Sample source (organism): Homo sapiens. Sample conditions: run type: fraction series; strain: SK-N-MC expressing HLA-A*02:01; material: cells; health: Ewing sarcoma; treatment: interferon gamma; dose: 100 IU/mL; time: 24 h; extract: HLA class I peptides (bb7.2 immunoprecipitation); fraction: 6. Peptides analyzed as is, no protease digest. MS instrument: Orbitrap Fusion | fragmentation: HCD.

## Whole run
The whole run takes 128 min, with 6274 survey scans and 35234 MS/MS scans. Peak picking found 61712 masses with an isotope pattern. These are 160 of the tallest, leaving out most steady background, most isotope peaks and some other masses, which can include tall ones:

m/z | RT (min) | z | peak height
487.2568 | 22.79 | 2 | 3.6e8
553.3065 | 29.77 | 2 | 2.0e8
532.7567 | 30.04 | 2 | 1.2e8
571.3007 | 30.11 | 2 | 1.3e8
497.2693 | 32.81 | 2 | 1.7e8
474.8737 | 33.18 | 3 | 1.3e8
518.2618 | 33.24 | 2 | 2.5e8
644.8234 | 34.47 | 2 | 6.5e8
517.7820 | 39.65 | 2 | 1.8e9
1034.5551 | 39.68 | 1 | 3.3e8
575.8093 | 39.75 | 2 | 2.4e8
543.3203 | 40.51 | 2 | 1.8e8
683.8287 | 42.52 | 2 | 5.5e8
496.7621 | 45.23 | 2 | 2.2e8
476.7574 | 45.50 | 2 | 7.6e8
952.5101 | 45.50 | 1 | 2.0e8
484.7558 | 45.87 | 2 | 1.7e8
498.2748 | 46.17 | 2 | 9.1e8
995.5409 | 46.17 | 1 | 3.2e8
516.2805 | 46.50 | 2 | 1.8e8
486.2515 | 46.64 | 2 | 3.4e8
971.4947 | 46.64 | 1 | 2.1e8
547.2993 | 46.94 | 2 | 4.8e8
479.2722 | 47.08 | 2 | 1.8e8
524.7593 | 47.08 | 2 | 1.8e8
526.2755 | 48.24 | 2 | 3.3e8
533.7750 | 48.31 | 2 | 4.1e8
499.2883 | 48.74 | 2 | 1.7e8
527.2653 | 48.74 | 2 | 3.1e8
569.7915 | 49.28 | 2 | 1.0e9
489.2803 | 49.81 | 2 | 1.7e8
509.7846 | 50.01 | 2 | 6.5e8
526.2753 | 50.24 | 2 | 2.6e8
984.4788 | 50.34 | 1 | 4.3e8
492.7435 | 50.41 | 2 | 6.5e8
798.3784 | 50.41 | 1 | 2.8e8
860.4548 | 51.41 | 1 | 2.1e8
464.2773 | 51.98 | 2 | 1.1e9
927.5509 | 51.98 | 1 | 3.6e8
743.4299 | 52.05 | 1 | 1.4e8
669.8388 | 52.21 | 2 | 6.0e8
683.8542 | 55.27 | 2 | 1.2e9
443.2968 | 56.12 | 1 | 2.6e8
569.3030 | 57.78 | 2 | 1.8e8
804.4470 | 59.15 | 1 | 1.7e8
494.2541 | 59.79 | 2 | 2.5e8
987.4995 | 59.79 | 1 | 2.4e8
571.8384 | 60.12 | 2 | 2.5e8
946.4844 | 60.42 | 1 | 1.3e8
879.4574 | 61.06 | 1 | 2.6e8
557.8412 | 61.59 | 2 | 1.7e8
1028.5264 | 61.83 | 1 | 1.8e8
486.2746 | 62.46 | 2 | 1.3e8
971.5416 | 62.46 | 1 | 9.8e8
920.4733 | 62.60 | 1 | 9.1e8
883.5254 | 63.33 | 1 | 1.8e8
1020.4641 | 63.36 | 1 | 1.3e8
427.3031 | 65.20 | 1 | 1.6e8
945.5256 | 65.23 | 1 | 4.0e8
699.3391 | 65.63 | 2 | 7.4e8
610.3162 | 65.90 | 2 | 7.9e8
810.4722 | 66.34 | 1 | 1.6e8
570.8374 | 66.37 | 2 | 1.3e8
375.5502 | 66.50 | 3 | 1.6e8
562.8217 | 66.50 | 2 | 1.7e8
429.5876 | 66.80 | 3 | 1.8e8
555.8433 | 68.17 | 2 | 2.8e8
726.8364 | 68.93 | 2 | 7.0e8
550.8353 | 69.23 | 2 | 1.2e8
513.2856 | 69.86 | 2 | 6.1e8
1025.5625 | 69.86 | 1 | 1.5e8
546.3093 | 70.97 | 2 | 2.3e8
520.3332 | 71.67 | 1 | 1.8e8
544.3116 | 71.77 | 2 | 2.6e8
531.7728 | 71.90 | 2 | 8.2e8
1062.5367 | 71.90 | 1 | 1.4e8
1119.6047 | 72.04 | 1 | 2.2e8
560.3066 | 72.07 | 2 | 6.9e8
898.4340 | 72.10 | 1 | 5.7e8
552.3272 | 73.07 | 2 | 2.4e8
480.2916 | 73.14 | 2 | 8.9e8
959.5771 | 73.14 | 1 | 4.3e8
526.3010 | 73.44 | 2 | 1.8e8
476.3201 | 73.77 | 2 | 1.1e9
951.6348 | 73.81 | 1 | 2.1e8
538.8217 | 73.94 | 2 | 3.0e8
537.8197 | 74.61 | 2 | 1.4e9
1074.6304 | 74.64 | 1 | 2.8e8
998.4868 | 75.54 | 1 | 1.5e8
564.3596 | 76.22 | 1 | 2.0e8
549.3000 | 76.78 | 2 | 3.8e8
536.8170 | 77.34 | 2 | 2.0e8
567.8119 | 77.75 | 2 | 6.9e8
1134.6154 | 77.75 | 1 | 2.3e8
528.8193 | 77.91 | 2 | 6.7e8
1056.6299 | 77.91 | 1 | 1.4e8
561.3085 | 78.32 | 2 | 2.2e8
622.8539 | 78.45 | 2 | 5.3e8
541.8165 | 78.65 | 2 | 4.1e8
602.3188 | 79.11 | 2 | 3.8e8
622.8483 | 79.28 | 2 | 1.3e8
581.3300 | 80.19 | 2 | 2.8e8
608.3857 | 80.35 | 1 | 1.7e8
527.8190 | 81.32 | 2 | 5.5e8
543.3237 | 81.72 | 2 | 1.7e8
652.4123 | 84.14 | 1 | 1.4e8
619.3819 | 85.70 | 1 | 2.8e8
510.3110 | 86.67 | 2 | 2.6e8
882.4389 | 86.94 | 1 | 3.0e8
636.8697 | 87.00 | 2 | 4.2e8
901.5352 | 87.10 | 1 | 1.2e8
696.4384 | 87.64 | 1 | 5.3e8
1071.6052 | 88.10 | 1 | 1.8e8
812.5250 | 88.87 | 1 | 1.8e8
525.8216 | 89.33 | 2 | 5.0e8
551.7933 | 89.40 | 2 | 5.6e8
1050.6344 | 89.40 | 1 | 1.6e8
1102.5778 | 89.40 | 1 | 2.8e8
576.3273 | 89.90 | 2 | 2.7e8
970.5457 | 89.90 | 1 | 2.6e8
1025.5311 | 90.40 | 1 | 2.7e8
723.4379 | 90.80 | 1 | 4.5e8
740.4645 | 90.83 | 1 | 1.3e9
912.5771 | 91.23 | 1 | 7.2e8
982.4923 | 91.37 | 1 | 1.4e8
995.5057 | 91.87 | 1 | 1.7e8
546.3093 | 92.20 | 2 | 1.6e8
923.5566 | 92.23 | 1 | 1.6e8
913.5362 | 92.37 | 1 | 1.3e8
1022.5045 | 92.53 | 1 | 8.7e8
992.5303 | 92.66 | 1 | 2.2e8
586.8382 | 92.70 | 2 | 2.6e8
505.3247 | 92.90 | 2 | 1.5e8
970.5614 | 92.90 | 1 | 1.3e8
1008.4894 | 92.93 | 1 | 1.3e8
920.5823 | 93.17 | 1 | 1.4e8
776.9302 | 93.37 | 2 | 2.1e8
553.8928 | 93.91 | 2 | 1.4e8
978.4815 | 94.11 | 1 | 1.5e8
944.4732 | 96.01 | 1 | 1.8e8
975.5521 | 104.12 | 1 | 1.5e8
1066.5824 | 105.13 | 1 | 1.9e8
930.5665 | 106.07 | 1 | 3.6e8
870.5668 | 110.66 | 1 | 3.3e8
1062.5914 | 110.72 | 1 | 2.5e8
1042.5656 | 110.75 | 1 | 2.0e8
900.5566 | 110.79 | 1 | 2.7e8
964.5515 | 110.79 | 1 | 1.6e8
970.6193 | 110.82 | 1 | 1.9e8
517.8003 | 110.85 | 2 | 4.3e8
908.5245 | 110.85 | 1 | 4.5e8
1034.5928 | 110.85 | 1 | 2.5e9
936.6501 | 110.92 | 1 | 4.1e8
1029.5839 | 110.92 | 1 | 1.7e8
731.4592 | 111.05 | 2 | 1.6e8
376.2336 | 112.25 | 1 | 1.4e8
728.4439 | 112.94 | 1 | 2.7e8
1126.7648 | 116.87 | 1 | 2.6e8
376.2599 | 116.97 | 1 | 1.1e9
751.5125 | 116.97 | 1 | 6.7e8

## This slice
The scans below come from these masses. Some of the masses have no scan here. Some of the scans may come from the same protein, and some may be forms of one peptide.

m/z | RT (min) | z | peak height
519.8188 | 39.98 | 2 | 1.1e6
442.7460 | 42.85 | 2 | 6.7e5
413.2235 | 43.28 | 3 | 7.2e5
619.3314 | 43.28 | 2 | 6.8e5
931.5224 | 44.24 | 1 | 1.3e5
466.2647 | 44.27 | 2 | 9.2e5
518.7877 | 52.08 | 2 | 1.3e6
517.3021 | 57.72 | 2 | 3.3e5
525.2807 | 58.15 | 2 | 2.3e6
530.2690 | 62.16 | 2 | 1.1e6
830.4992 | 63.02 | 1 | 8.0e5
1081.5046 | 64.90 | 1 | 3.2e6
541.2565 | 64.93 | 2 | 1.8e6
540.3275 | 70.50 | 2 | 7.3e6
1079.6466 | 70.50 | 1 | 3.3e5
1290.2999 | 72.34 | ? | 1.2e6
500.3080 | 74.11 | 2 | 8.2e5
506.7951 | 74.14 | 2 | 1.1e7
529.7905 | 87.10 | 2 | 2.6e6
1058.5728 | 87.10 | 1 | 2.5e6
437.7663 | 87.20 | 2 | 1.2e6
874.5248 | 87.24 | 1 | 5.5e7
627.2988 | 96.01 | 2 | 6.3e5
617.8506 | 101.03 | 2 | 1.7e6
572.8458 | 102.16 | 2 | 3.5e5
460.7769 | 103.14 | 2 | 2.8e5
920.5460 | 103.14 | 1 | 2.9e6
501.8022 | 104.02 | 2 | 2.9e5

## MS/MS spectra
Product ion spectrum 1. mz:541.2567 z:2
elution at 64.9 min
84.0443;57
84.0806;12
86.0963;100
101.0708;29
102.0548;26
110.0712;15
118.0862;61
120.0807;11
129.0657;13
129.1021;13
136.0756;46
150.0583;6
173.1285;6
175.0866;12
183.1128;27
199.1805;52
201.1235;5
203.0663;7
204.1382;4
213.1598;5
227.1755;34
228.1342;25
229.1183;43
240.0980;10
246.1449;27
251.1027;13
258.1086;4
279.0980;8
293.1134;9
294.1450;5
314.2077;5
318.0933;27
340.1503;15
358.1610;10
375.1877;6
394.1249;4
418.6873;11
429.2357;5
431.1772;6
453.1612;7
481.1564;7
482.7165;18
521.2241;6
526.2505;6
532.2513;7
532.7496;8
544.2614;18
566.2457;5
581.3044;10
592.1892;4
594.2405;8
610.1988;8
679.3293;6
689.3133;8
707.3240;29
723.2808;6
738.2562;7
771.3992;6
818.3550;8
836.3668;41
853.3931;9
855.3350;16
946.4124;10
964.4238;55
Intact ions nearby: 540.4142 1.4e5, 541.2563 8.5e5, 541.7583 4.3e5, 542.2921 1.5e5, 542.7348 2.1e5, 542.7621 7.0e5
Possible sequences:
1. LLSDDYEQV: 0.99
Protein: Integrator complex subunit 4 (INTS4, Q96HW7)
Explained peaks:
84.04,imm. E-H2O
86.10,imm. L/I
101.07,imm. Q
102.05,imm. E
118.09,y1
136.08,imm. Y
173.13,int(LS-CO)
183.11,int(LS-H2O)
199.18,a2
201.12,int(LS)
203.07,int(SD)
227.18,b2
228.13,y2-H2O
229.12,y2-NH3
240.10,int(EQ-H2O)
246.14,y2
251.10,int(DY-CO)
258.11,int(EQ)
279.10,int(DY)
293.11,int(YE)
314.21,b3
318.09,int(SDD)
358.16,y3-NH3
375.19,y3
394.12,int(DDY)
429.24,b4
431.18,int(LSDD)
481.16,int(SDDY)
521.22,y4-NH3
526.25,b5-H2O
532.25,parent-H2O²⁺
532.75,parent-H2O²⁺ M+1
544.26,b5
679.33,a6
689.31,b6-H2O
707.32,b6
818.36,b7-H2O
836.37,b7
855.34,y7
946.41,b8-H2O
964.42,b8

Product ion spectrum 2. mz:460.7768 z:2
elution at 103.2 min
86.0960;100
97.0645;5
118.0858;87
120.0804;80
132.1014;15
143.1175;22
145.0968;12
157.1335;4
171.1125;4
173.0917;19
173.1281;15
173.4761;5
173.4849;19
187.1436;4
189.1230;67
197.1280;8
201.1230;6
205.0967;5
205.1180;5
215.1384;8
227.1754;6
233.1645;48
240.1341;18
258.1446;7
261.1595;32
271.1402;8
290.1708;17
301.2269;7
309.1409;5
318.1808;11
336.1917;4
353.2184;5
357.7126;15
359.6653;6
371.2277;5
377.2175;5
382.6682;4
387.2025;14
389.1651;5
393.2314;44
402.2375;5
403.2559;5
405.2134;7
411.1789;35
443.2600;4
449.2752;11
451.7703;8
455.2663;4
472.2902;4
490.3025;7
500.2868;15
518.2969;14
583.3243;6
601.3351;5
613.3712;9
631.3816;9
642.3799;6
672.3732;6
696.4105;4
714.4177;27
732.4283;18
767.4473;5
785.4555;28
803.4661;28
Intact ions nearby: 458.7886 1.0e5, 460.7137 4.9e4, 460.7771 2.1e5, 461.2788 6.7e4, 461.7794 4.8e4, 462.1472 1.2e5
Possible sequences:
1. FLGSILTAV: 0.95
Protein: Sperm-associated antigen 5 (SPAG5, Q96R06)
Explained peaks:
86.10,imm. L/I
118.09,y1
120.08,imm. F
145.10,int(TA-CO)
171.11,y2-H2O
173.09,int(TA)
173.13,int(SI-CO)
187.14,int(LT-CO)
189.12,y2
197.13,int(LT-H2O)
201.12,int(SI)
215.14,int(LT)
227.18,int(IL)
233.16,a2
240.13,int(LGS-H2O)
258.14,int(LGS)
261.16,b2
290.17,y3
318.18,b3
371.23,int(LGSI)
377.22,a4
387.20,b4-H2O
403.26,y4
405.21,b4
451.77,parent-H2O²⁺
490.30,a5
500.29,b5-H2O
518.30,b5
613.37,b6-H2O
631.38,b6
642.38,y7-H2O
714.42,b7-H2O
732.43,b7
785.46,b8-H2O
803.47,b8

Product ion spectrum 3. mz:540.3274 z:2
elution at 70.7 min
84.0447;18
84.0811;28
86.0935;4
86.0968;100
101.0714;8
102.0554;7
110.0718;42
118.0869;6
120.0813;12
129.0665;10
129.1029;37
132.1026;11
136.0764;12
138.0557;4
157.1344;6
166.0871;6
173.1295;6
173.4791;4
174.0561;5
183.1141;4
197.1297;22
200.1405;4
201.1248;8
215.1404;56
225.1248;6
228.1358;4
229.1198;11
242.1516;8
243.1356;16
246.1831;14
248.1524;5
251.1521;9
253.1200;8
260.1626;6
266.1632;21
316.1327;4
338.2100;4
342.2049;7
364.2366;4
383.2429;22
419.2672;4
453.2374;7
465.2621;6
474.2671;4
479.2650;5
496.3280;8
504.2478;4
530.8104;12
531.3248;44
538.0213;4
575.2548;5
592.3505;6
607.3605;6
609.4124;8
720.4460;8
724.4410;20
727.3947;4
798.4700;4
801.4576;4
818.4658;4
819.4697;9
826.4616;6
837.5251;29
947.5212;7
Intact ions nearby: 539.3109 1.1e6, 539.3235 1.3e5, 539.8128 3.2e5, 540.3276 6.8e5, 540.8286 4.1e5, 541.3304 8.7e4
Possible sequences:
1. EILDLIHKV: 0.99
Protein: TATA-binding protein-associated factor 172 (BTAF1, O14981)
Explained peaks:
84.04,imm. E-H2O
84.08,imm. K-NH3
86.10,imm. L/I
102.06,a1
110.07,imm. H
118.09,y1
201.12,int(LD-CO)
215.14,a2
225.12,b2-H2O
229.12,int(LD)
243.14,b2
246.18,y2
251.15,int(IH)
266.16,int(HK)
338.21,b3-H2O
342.20,int(ILD)
364.24,int(LIH)
383.24,y3
419.27,y7²⁺
453.24,b4-H2O
479.27,int(DLIH)
496.33,y4
531.32,parent-H2O²⁺
609.41,y5
724.44,y6
837.53,y7

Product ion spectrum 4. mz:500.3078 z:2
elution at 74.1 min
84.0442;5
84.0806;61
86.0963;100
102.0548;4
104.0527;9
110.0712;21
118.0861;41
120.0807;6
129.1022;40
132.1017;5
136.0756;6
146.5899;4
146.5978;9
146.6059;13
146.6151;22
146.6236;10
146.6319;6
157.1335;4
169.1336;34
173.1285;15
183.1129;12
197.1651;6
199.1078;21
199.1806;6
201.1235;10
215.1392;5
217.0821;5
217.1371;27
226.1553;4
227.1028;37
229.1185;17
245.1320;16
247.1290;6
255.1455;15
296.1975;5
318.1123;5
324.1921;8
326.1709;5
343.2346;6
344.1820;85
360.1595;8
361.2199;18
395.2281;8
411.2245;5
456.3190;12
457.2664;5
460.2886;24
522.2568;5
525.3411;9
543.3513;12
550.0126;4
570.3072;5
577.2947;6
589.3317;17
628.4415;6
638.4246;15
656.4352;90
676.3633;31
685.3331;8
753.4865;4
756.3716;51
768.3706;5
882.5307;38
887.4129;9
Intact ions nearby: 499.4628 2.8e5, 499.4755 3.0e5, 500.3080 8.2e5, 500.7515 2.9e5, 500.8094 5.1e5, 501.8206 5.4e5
Possible sequences:
1. KTLLSIPEV: 0.99
Protein: Sperm-associated antigen 5 (SPAG5, Q96R06)
Explained peaks:
84.04,imm. E-H2O
84.08,imm. K-NH3
86.10,imm. L/I
102.05,imm. E
118.09,y1
229.12,y2-H2O
247.13,y2
326.17,y3-H2O
343.23,b3
344.18,y3
456.32,b4
457.27,y4
525.34,b5-H2O
543.35,b5
628.44,a6
638.42,b6-H2O
656.44,b6
753.49,b7
882.53,b8
Further peaks fit a co-eluting peptide: LMADMLAHV [z=2] - b2 245.13, y2 255.15, y5 570.31, y6 685.33, y7 756.37, y8 887.41

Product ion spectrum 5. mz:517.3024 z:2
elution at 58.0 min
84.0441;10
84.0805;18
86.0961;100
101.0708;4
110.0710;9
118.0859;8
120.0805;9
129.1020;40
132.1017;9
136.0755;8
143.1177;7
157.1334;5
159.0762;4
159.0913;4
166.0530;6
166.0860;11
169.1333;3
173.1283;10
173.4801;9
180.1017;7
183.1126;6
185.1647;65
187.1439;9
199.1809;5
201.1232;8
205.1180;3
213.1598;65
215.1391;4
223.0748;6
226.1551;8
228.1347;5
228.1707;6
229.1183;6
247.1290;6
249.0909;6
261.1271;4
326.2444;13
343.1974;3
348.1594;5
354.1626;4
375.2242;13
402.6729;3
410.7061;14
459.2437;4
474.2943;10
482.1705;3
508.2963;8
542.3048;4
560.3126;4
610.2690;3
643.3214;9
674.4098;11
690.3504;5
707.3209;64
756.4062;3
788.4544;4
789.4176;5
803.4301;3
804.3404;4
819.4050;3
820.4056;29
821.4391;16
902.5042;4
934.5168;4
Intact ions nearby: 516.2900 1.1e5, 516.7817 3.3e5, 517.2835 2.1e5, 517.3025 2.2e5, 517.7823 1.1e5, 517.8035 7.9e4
Possible sequences:
1. VLM(ox)TVVKDL: 0.99
Protein: ATP-dependent DNA/RNA helicase DHX36 (DHX36, Q9H2U1)
Explained peaks:
84.08,imm. K-NH3
86.10,imm. L/I
132.10,y1
173.13,int(TV-CO)
183.11,int(TV-H2O)
185.16,a2
201.12,int(TV)
213.16,b2
228.17,int(VK)
229.12,y2-H2O
247.13,y2
249.09,int(M(ox)T)
261.13,int(LM(ox))
343.20,int(VKD)
348.16,int(M(ox)TV)
375.22,y3
474.29,y4
508.30,parent-H2O²⁺
542.30,b5-H2O
560.31,b5
674.41,y6
803.43,y7-H2O
821.44,y7
902.50,b8
934.52,y8

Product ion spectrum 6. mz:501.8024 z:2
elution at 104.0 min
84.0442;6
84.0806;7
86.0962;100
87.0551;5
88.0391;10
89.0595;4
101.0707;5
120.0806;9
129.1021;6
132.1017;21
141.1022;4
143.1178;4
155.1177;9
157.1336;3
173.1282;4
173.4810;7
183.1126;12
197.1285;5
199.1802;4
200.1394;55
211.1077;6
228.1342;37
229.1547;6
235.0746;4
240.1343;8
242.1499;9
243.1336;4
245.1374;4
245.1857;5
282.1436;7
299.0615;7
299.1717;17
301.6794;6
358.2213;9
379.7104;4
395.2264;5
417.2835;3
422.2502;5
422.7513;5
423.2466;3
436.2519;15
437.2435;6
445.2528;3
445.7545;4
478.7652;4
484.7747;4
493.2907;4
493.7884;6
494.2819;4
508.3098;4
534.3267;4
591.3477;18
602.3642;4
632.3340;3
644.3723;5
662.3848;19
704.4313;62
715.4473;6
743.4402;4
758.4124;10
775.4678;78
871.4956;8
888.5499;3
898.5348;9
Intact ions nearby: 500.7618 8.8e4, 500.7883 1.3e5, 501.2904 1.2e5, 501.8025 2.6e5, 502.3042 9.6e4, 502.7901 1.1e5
Possible sequences:
1. LNLAFAQLI: 0.60
2. NLAFAQLIL: 0.25
3. something unlisted: 0.15
Different peptides fit this precursor.
Explained peaks for the leading candidate:
84.04,imm. Q-NH3
86.10,imm. L/I
87.06,imm. N
101.07,imm. Q
120.08,imm. F
132.10,y1
200.14,a2
211.11,b2-NH3
228.13,b2
242.15,int(QL)
245.19,y2
299.17,int(NLA)
395.23,b4-NH3
493.29,parent-NH3²⁺
591.35,y5
662.38,y6
758.41,b7
775.47,y7
871.50,b8

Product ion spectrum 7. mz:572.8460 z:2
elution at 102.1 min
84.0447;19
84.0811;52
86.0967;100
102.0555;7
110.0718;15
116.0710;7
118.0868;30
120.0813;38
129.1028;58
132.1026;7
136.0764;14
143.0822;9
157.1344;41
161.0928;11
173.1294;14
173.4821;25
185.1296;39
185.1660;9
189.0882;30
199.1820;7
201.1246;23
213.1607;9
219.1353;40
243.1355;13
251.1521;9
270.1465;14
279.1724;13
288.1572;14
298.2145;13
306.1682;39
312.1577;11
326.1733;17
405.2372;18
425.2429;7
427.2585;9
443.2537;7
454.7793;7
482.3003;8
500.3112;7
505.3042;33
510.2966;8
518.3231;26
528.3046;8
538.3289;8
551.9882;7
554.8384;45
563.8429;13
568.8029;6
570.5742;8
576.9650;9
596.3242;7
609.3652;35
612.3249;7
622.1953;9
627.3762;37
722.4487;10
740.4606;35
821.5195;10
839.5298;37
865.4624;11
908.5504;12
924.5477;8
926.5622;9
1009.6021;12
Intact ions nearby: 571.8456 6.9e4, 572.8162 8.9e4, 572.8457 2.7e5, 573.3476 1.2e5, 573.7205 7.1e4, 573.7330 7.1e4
Possible sequences:
1. ALLETVIVSTV: 0.99
Protein: Pecanex-like protein 4 (PCNX4, Q63HM2)
Explained peaks:
84.04,imm. E-H2O
86.10,imm. L/I
102.06,imm. E
118.09,y1
157.13,a2
161.09,int(ST-CO)
185.13,b2
185.17,int(VI-CO)
189.09,int(ST)
201.12,y2-H2O
213.16,int(VI)
219.14,y2
243.14,int(LE)
288.16,y3-H2O
298.21,b3
306.17,y3
405.24,y4
427.26,b4
443.25,int(LETV)
500.31,y5-H2O
510.30,b5-H2O
518.32,y5
528.30,b5
563.84,parent-H2O²⁺
609.37,b6-H2O
627.38,b6
722.45,b7-H2O
740.46,b7
821.52,b8-H2O
839.53,b8
908.55,b9-H2O
926.56,b9
1009.60,b10-H2O

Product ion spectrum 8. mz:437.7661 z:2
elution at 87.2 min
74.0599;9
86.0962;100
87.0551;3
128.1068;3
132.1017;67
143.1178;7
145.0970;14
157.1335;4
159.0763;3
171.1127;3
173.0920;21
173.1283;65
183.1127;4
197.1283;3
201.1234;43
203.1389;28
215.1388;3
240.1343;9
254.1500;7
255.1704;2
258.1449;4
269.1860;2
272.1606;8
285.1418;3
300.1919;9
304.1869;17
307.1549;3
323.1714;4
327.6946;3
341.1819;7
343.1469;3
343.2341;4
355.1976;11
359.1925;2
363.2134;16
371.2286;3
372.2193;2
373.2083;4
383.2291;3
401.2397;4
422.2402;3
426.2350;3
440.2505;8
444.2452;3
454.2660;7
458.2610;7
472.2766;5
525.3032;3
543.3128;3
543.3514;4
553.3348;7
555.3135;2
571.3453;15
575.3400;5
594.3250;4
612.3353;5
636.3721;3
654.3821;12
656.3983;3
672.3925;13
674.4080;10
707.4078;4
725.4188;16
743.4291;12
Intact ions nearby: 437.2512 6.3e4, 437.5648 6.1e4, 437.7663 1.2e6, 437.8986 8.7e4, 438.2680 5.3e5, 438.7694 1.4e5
Possible sequences:
1. SLVTGITAL: 0.99
Protein: Anaphase-promoting complex subunit 5 (ANAPC5, Q9UJX4)
Explained peaks:
74.06,imm. T
86.10,imm. L/I
132.10,y1
143.12,int(GI-CO)
145.10,int(TA-CO)
159.08,int(TG)
171.11,int(GI)
173.09,int(TA)
173.13,a2
183.11,b2-H2O
197.13,int(IT-H2O)
201.12,b2
203.14,y2
215.14,int(IT)
240.13,int(VTG-H2O)
254.15,int(TGI-H2O)
258.14,int(VTG)
272.16,int(TGI)
300.19,b3
304.19,y3
371.23,int(LVTG)
373.21,int(TGIT)
383.23,b4-H2O
401.24,b4
440.25,b5-H2O
458.26,b5
543.35,a6
553.33,b6-H2O
571.35,b6
575.34,y6
654.38,b7-H2O
656.40,y7-H2O
672.39,b7
674.41,y7
725.42,b8-H2O
743.43,b8

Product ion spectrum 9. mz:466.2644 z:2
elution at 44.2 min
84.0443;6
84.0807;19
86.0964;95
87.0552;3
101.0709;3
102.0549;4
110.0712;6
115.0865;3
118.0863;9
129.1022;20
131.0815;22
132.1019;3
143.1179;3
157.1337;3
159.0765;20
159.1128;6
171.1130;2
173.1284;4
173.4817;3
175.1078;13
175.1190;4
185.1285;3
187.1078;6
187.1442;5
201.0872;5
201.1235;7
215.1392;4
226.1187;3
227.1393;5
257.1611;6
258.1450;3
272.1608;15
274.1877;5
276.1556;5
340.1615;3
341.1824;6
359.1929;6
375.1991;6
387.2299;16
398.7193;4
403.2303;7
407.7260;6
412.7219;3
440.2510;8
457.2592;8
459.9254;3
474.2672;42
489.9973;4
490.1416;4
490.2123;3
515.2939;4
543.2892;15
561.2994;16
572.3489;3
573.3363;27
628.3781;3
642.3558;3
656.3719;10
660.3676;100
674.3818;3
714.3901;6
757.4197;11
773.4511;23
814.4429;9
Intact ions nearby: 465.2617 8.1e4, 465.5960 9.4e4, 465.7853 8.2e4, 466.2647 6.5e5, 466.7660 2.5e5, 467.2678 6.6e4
Possible sequences:
1. SAISVAERV: 0.99
Protein: ATP-dependent DNA/RNA helicase DHX36 (DHX36, Q9H2U1) (or a close relative)
Explained peaks:
84.04,imm. E-H2O
86.10,imm. L/I
102.05,imm. E
118.09,y1
131.08,a2
143.12,int(VA-CO)
157.13,int(AI-CO)
159.08,b2
159.11,int(SV-CO)
171.11,int(VA)
173.13,int(IS-CO)
185.13,int(AI)
187.11,int(SV)
201.09,int(AE)
201.12,int(IS)
257.16,y2-NH3
258.15,int(SVA)
272.16,b3
274.19,y2
341.18,b4-H2O
359.19,b4
387.23,y7²⁺
398.72,b8-H2O²⁺
403.23,y3
407.73,b8²⁺
440.25,b5-H2O
457.26,parent-H2O²⁺
474.27,y4
573.34,y5
642.36,y6-H2O
660.37,y6
773.45,y7
814.44,b8

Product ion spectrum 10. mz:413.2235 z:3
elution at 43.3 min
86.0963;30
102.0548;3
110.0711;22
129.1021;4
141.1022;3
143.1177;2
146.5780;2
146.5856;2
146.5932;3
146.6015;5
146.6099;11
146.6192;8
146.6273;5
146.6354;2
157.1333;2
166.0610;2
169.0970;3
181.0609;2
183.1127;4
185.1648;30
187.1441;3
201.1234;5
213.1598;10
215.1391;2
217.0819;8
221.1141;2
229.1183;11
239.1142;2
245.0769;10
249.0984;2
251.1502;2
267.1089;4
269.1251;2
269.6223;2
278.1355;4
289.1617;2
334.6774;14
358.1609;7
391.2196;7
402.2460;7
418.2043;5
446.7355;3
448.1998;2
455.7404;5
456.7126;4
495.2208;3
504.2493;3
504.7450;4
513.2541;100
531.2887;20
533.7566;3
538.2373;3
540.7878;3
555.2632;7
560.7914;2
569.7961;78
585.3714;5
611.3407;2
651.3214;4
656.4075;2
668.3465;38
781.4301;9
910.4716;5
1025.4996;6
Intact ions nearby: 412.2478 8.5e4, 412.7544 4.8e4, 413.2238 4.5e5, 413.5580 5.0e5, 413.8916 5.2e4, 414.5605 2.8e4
Possible sequences:
1. VLDEIHERNL: 0.99
Protein: ATP-dependent DNA/RNA helicase DHX36 (DHX36, Q9H2U1)
Explained peaks:
86.10,imm. L/I
102.05,imm. E
110.07,imm. H
185.16,a2
213.16,b2
217.08,int(DE-CO)
229.12,y2-NH3
239.11,int(HE-CO)
245.08,int(DE)
249.10,int(HE-H2O)
251.15,int(IH)
267.11,int(HE)
334.68,y5²⁺
358.16,int(LDE)
391.22,y6²⁺
402.25,y3
446.74,y7-H2O²⁺
455.74,y7²⁺
495.22,int(DEIH)
504.25,y8-H2O²⁺
504.75,y8-NH3²⁺
513.25,y8²⁺
531.29,y4
560.79,y9-H2O²⁺
569.80,y9²⁺
651.32,y5-NH3
668.35,y5
781.43,y6
910.47,y7
1025.50,y8

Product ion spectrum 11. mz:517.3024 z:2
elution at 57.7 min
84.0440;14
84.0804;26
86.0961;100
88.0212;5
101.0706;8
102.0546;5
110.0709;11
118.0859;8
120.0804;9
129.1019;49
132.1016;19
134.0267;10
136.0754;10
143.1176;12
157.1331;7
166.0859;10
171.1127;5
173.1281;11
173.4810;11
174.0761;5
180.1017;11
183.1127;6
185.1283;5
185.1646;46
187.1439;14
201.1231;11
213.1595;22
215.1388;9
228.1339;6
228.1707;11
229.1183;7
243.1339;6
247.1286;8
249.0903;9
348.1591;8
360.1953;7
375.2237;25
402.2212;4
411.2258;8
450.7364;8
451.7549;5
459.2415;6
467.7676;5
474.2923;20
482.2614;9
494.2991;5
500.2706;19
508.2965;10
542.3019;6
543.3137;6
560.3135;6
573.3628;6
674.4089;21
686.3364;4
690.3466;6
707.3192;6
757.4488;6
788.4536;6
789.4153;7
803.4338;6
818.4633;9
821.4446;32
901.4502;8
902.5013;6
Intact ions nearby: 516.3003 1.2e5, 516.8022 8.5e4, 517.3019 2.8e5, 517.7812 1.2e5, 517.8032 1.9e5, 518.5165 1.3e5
Same precursor as scan 5 and at about the same time. Recurring here: that scan's b5, b8, y1, y2, y3, y4, y6 and y7.
Possible sequences:
1. VLM(ox)TVVKDL: 0.99
Protein: ATP-dependent DNA/RNA helicase DHX36 (DHX36, Q9H2U1)
Explained peaks:
84.08,imm. K-NH3
86.10,imm. L/I
132.10,y1
173.13,int(TV-CO)
183.11,int(TV-H2O)
185.16,a2
201.12,int(TV)
213.16,b2
228.17,int(VK)
229.12,y2-H2O
247.13,y2
249.09,int(M(ox)T)
348.16,int(M(ox)TV)
360.20,b3
375.22,y3
402.22,y7-H2O²⁺
411.23,y7²⁺
451.75,b8²⁺
467.77,y8²⁺
474.29,y4
508.30,parent-H2O²⁺
542.30,b5-H2O
560.31,b5
573.36,y5
674.41,y6
757.45,y7-CH4SO
803.43,y7-H2O
821.44,y7
902.50,b8

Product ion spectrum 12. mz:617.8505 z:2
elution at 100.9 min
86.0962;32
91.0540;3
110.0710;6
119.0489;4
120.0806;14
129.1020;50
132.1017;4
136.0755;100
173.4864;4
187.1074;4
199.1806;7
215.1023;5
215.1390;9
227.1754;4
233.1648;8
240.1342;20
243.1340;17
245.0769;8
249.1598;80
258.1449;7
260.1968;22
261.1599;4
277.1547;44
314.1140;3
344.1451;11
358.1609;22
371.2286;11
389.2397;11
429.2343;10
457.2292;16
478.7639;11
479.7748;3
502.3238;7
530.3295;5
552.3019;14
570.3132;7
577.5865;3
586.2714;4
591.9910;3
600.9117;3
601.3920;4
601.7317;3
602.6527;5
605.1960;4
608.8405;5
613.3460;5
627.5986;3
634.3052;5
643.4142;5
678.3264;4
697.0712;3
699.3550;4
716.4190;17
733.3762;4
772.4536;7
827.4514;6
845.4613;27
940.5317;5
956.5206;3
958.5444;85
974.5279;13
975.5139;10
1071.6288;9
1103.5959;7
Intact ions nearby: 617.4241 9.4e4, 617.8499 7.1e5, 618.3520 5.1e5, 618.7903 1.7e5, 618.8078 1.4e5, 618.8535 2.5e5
Possible sequences:
1. YLLEDVIEKI: 0.99
Protein: ATP-dependent DNA/RNA helicase DHX36 (DHX36, Q9H2U1)
Explained peaks:
86.10,imm. L/I
132.10,y1
136.08,imm. Y
187.11,int(DV-CO)
199.18,int(LL-CO)
215.10,int(DV)
215.14,int(LE-CO)
227.18,int(LL)
240.13,int(EK-H2O)
243.13,int(LE)
245.08,int(ED)
249.16,a2
258.14,int(EK)
260.20,y2
277.15,b2
344.15,int(EDV)
358.16,int(LED)
371.23,y3-H2O
389.24,y3
457.23,int(LEDV)
479.77,y8²⁺
502.32,y4
552.30,b9²⁺
601.39,y5
608.84,parent-H2O²⁺
634.31,b5
716.42,y6
733.38,b6
827.45,y7-H2O
845.46,y7
940.53,y8-H2O
958.54,y8
1071.63,y9
1103.60,b9

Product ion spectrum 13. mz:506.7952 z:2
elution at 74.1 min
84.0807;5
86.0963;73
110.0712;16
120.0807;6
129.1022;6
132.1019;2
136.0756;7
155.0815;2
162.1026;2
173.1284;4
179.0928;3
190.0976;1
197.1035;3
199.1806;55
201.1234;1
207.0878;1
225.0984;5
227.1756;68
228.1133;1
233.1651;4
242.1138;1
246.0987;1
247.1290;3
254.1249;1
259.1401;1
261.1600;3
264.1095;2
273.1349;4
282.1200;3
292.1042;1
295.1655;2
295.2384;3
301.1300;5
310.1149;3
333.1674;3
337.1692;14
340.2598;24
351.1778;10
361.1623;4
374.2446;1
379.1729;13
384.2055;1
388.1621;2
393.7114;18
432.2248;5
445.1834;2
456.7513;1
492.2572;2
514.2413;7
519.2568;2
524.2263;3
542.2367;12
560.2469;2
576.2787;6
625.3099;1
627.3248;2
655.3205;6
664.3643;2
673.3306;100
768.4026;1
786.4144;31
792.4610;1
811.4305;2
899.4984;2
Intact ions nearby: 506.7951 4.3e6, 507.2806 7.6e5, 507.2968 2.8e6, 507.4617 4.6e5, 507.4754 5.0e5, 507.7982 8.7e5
Possible sequences:
1. LLLPGSHYL: 0.99
Protein: Pecanex-like protein 4 (PCNX4, Q63HM2)
Explained peaks:
86.10,imm. L/I
110.07,imm. H
132.10,y1
136.08,imm. Y
155.08,int(PG)
197.10,int(SH-CO)
199.18,a2
207.09,int(SH-H2O)
225.10,int(SH)
227.18,b2
242.11,int(PGS)
264.11,int(GSH-H2O)
273.13,int(HY-CO)
282.12,int(GSH)
295.17,y2
301.13,int(HY)
337.17,y6²⁺
340.26,b3
379.17,int(PGSH)
388.16,int(SHY)
393.71,y7²⁺
432.22,y3
445.18,int(GSHY)
519.26,y4
542.24,int(PGSHY)
576.28,y5
655.32,y6-H2O
673.33,y6
768.40,y7-H2O
786.41,y7
899.50,y8

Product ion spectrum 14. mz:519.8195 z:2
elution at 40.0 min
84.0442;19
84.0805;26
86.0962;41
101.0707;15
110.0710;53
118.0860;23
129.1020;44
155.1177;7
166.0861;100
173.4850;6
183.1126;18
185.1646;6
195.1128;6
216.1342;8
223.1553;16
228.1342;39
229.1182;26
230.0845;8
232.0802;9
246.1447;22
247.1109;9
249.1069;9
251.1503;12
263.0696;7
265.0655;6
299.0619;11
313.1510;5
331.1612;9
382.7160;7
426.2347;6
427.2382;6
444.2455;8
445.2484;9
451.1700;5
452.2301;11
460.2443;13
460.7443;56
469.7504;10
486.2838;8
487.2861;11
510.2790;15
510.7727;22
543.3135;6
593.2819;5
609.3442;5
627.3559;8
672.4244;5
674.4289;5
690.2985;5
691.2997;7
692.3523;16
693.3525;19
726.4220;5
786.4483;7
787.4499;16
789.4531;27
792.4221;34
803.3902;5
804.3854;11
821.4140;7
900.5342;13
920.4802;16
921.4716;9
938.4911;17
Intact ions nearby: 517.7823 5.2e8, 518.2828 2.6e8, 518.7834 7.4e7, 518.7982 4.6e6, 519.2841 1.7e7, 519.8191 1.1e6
Possible sequences:
1. KLAVTASIHV: 0.40
2. something unlisted: 0.60
Protein: DNA polymerase delta subunit 3 (POLD3, Q15054), if the peptide is right
Explained peaks:
84.08,imm. K-NH3
86.10,imm. L/I
110.07,imm. H
118.09,y1
609.34,y6-H2O
627.36,y6
726.42,y7

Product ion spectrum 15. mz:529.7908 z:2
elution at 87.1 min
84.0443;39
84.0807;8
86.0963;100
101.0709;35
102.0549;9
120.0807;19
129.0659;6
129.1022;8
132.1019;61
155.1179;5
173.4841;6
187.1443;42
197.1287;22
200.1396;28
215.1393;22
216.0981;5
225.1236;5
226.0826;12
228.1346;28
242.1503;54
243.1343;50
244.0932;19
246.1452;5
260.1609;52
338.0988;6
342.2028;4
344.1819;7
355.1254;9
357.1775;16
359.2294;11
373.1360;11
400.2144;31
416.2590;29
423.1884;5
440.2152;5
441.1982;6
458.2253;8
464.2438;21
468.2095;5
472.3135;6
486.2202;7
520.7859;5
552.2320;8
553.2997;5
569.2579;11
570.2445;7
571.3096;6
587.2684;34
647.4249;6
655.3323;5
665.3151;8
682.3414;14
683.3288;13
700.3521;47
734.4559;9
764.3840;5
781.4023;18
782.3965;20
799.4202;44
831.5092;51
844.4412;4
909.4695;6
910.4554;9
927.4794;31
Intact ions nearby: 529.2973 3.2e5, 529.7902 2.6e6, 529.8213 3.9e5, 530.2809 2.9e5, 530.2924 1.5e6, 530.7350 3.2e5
Possible sequences:
1. TLENELVQL: 0.99
Protein: WD repeat-containing protein 75 (WDR75, Q8IWA0)
Explained peaks:
84.04,imm. E-H2O
86.10,imm. L/I
101.07,imm. Q
102.05,imm. E
132.10,y1
187.14,a2
197.13,b2-H2O
200.14,int(VQ-CO)
215.14,b2
216.10,int(EN-CO)
226.08,int(EN-H2O)
228.13,int(VQ)
242.15,y2-H2O
243.13,y2-NH3
244.09,int(EN)
260.16,y2
342.20,y3-NH3
344.18,b3
355.13,int(ENE-H2O)
357.18,int(LEN)
359.23,y3
373.14,int(ENE)
440.22,b4-H2O
441.20,b4-NH3
458.23,b4
472.31,y4
486.22,int(LENE)
520.79,parent-H2O²⁺
569.26,b5-H2O
570.24,b5-NH3
587.27,b5
682.34,b6-H2O
683.33,b6-NH3
700.35,b6
781.40,b7-H2O
782.40,b7-NH3
799.42,b7
844.44,y7
909.47,b8-H2O
910.46,b8-NH3
927.48,b8

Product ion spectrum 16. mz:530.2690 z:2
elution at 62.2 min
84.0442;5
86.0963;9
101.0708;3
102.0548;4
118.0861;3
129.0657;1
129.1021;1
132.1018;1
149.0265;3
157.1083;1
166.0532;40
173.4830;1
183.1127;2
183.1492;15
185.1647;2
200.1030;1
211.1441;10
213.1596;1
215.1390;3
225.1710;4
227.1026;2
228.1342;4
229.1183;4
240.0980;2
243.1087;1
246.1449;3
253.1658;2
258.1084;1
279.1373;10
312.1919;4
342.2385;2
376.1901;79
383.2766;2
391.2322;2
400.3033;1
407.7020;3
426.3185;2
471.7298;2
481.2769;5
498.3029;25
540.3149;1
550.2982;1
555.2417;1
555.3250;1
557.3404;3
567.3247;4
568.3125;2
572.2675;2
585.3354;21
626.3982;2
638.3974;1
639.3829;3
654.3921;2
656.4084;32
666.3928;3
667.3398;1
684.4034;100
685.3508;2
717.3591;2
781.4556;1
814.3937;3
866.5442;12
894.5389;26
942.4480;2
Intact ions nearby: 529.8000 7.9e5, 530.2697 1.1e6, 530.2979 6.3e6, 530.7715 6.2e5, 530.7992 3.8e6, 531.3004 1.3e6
Possible sequences:
1. QNIDTLEQV: 0.50
2. NASIGELEQV: 0.35
Different peptides fit this precursor.
Protein: NAD-dependent protein deacetylase sirtuin-1 (SIRT1, Q96EB6), if the peptide is right
Explained peaks for the leading candidate:
84.04,imm. E-H2O
86.10,imm. L/I
101.07,a1
102.05,imm. E
118.09,y1
228.13,y2-H2O
229.12,y2-NH3
243.11,b2
246.14,y2
555.24,b5-NH3
572.27,b5
667.34,b6-H2O
685.35,b6
814.39,b7
942.45,b8
Further peaks fit a co-eluting peptide: RLIDSVPLM(ox) [z=2] - y1 166.05, y2 279.14, y3 376.19, b3 383.28, b4 498.30, b5 585.34, b6 684.40, b7 781.46, b8 894.54

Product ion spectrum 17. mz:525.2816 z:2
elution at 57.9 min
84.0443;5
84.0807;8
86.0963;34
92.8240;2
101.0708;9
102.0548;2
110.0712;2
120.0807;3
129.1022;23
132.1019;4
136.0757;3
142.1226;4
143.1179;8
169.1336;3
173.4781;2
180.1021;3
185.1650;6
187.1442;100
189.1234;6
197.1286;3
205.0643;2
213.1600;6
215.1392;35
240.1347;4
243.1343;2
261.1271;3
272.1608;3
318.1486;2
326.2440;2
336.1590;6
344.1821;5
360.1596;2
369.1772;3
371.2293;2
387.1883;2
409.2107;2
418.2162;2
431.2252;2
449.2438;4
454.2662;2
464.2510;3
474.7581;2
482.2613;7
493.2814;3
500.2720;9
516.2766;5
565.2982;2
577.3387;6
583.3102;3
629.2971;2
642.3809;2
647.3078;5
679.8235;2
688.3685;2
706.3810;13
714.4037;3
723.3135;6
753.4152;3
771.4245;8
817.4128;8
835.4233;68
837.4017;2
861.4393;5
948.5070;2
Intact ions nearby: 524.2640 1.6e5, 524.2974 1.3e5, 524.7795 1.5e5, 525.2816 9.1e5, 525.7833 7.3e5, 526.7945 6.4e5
Possible sequences:
1. TLEEKIM(ox)GL: 0.99
Protein: TATA-binding protein-associated factor 172 (BTAF1, O14981)
Explained peaks:
84.04,imm. E-H2O
84.08,imm. K-NH3
86.10,imm. L/I
102.05,imm. E
132.10,y1
187.14,a2
189.12,y2
197.13,b2-H2O
205.06,int(M(ox)G)
215.14,b2
243.13,int(LE)
261.13,int(IM(ox))
272.16,y3-CH4SO
318.15,y3-H2O
336.16,y3
344.18,b3
369.18,int(EEK-H2O)
371.23,int(EKI)
387.19,int(EEK)
409.21,y7-H2O²⁺
418.22,y7²⁺
431.23,b7²⁺
449.24,y4
474.76,y8²⁺
493.28,parent-CH4SO²⁺
500.27,int(LEEK)
516.28,parent-H2O²⁺
577.34,y5
583.31,b5-H2O
642.38,y6-CH4SO
688.37,y6-H2O
706.38,y6
714.40,b6
771.42,y7-CH4SO
817.41,y7-H2O
835.42,y7
861.44,b7
948.51,y8

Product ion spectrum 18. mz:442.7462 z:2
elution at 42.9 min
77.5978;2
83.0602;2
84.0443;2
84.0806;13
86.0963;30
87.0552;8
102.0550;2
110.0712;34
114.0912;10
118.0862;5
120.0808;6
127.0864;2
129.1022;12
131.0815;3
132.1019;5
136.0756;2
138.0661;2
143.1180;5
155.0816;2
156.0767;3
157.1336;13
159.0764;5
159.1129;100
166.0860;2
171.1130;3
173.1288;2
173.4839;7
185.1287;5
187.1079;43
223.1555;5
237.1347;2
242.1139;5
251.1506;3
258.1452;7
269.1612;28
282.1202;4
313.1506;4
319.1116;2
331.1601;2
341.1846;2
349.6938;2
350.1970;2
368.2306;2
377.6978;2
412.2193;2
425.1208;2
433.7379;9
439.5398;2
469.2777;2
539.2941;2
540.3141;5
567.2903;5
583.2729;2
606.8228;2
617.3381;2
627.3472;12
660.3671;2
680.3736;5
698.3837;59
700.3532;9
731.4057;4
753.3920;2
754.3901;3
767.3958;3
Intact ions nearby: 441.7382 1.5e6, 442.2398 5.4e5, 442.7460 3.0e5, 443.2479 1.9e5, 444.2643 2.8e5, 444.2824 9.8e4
Possible sequences:
1. SVASATVHI: 0.99
Protein: Protein lifeguard 4 (TMBIM4, Q9HC24)
Explained peaks:
86.10,imm. L/I
110.07,imm. H
114.09,y1-H2O
131.08,int(AS-CO)
132.10,y1
143.12,int(VA-CO)
159.08,int(AS)
159.11,a2
171.11,int(VA)
187.11,b2
237.13,int(VH)
251.15,y2-H2O
258.15,b3
269.16,y2
331.16,int(ASAT)
349.69,y7²⁺
368.23,y3
433.74,parent-H2O²⁺
469.28,y4
540.31,y5
627.35,y6
680.37,y7-H2O
698.38,y7
753.39,b8

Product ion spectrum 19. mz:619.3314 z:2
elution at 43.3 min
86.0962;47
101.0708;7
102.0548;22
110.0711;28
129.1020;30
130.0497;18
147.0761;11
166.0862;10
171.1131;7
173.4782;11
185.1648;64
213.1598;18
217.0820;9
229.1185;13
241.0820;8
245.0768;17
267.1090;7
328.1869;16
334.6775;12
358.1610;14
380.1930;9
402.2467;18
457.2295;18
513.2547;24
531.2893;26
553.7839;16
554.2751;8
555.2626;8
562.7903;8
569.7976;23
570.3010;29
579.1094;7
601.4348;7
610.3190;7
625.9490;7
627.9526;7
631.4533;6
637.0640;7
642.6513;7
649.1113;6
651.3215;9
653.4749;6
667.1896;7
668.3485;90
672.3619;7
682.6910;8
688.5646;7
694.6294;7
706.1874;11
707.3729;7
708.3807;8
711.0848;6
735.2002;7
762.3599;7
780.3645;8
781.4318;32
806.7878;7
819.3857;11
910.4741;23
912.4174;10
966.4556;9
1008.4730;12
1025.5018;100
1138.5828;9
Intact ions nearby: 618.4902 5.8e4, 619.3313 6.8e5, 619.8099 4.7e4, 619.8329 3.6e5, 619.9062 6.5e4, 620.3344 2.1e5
Same neutral mass as scan 10, in a different charge state and at about the same time. Shared peaks include scan 10's y4, y5, y5²⁺, y6, y7, y8, y8²⁺ and y9²⁺.
Possible sequences:
1. VLDEIHERNL: 0.99
Protein: ATP-dependent DNA/RNA helicase DHX36 (DHX36, Q9H2U1)
Explained peaks:
86.10,imm. L/I
102.05,imm. E
110.07,imm. H
185.16,a2
213.16,b2
217.08,int(DE-CO)
229.12,y2-NH3
245.08,int(DE)
267.11,int(HE)
328.19,b3
334.68,y5²⁺
358.16,int(LDE)
380.19,int(EIH)
402.25,y3
457.23,b4
513.25,y8²⁺
531.29,y4
553.78,b9²⁺
569.80,y9²⁺
570.30,y9²⁺ M+1
651.32,y5-NH3
668.35,y5
707.37,b6
781.43,y6
910.47,y7
1008.47,y8-NH3
1025.50,y8
1138.58,y9

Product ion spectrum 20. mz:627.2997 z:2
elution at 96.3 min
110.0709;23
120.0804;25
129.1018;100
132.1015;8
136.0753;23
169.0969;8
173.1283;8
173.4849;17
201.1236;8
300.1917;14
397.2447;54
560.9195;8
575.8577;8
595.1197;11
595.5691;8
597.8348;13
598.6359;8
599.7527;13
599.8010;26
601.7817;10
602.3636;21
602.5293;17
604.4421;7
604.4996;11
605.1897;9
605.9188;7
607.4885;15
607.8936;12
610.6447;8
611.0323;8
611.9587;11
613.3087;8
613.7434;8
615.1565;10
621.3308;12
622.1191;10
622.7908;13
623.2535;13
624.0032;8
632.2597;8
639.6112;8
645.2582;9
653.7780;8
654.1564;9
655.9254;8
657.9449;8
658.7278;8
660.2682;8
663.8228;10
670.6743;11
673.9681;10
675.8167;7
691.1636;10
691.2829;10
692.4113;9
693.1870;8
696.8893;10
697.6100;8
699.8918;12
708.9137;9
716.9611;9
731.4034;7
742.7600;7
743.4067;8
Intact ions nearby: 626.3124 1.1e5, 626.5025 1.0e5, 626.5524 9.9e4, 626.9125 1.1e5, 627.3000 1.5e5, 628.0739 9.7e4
Possible sequences: no reliable match

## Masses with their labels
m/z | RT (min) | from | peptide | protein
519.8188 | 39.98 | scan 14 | KLAVTASIHV (only a guess) | POLD3, if the peptide is right
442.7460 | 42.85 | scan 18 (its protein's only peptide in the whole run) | SVASATVHI | TMBIM4 (rests on one peptide)
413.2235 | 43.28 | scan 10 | VLDEIHERNL | DHX36
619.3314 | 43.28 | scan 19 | VLDEIHERNL | DHX36
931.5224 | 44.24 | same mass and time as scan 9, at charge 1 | SAISVAERV | DHX36 (or a close relative)
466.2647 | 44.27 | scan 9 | SAISVAERV | DHX36 (or a close relative)
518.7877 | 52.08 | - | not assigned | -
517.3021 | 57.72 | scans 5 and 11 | VLM(ox)TVVKDL | DHX36
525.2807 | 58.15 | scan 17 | TLEEKIM(ox)GL | BTAF1
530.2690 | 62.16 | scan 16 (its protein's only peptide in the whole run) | QNIDTLEQV (uncertain) | SIRT1, if the peptide is right (rests on one peptide)
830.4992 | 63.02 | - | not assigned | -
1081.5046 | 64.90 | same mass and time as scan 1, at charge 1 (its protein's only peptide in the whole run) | LLSDDYEQV | INTS4 (rests on one peptide)
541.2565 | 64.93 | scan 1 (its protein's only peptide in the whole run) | LLSDDYEQV | INTS4 (rests on one peptide)
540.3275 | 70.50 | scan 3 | EILDLIHKV | BTAF1
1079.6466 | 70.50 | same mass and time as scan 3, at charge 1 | EILDLIHKV | BTAF1
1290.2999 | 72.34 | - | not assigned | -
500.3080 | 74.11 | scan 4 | KTLLSIPEV | SPAG5
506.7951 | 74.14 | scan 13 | LLLPGSHYL | PCNX4
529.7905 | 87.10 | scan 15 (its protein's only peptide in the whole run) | TLENELVQL | WDR75 (rests on one peptide)
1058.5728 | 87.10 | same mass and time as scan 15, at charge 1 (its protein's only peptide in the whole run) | TLENELVQL | WDR75 (rests on one peptide)
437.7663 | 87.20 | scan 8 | SLVTGITAL | ANAPC5
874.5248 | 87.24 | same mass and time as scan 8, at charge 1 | SLVTGITAL | ANAPC5
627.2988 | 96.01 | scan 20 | not assigned | -
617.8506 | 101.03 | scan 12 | YLLEDVIEKI | DHX36
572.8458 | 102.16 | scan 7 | ALLETVIVSTV | PCNX4
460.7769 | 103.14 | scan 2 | FLGSILTAV | SPAG5
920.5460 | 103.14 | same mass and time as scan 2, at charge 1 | FLGSILTAV | SPAG5
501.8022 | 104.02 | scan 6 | LNLAFAQLI (uncertain) | -

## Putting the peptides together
- Scans 2 and 4: 2 peptides of Sperm-associated antigen 5 (SPAG5, Q96R06). These scans cover residues 921-929 and 1170-1178 of its 1193 residues.
- Scans 3 and 17: 2 peptides of TATA-binding protein-associated factor 172 (BTAF1, O14981). These scans cover residues 578-586 and 1759-1767 of its 1849 residues.
- Scans 5, 9, 10, 11, 12 and 19: 4 peptides of ATP-dependent DNA/RNA helicase DHX36 (DHX36, Q9H2U1). These scans cover residues 268-276, 332-341, 345-353 and 396-405 of its 1008 residues. 1 of the peptides could also come from a close relative.
- Scans 7 and 13: 2 peptides of Pecanex-like protein 4 (PCNX4, Q63HM2). These scans cover residues 494-504 and 649-657 of its 1172 residues.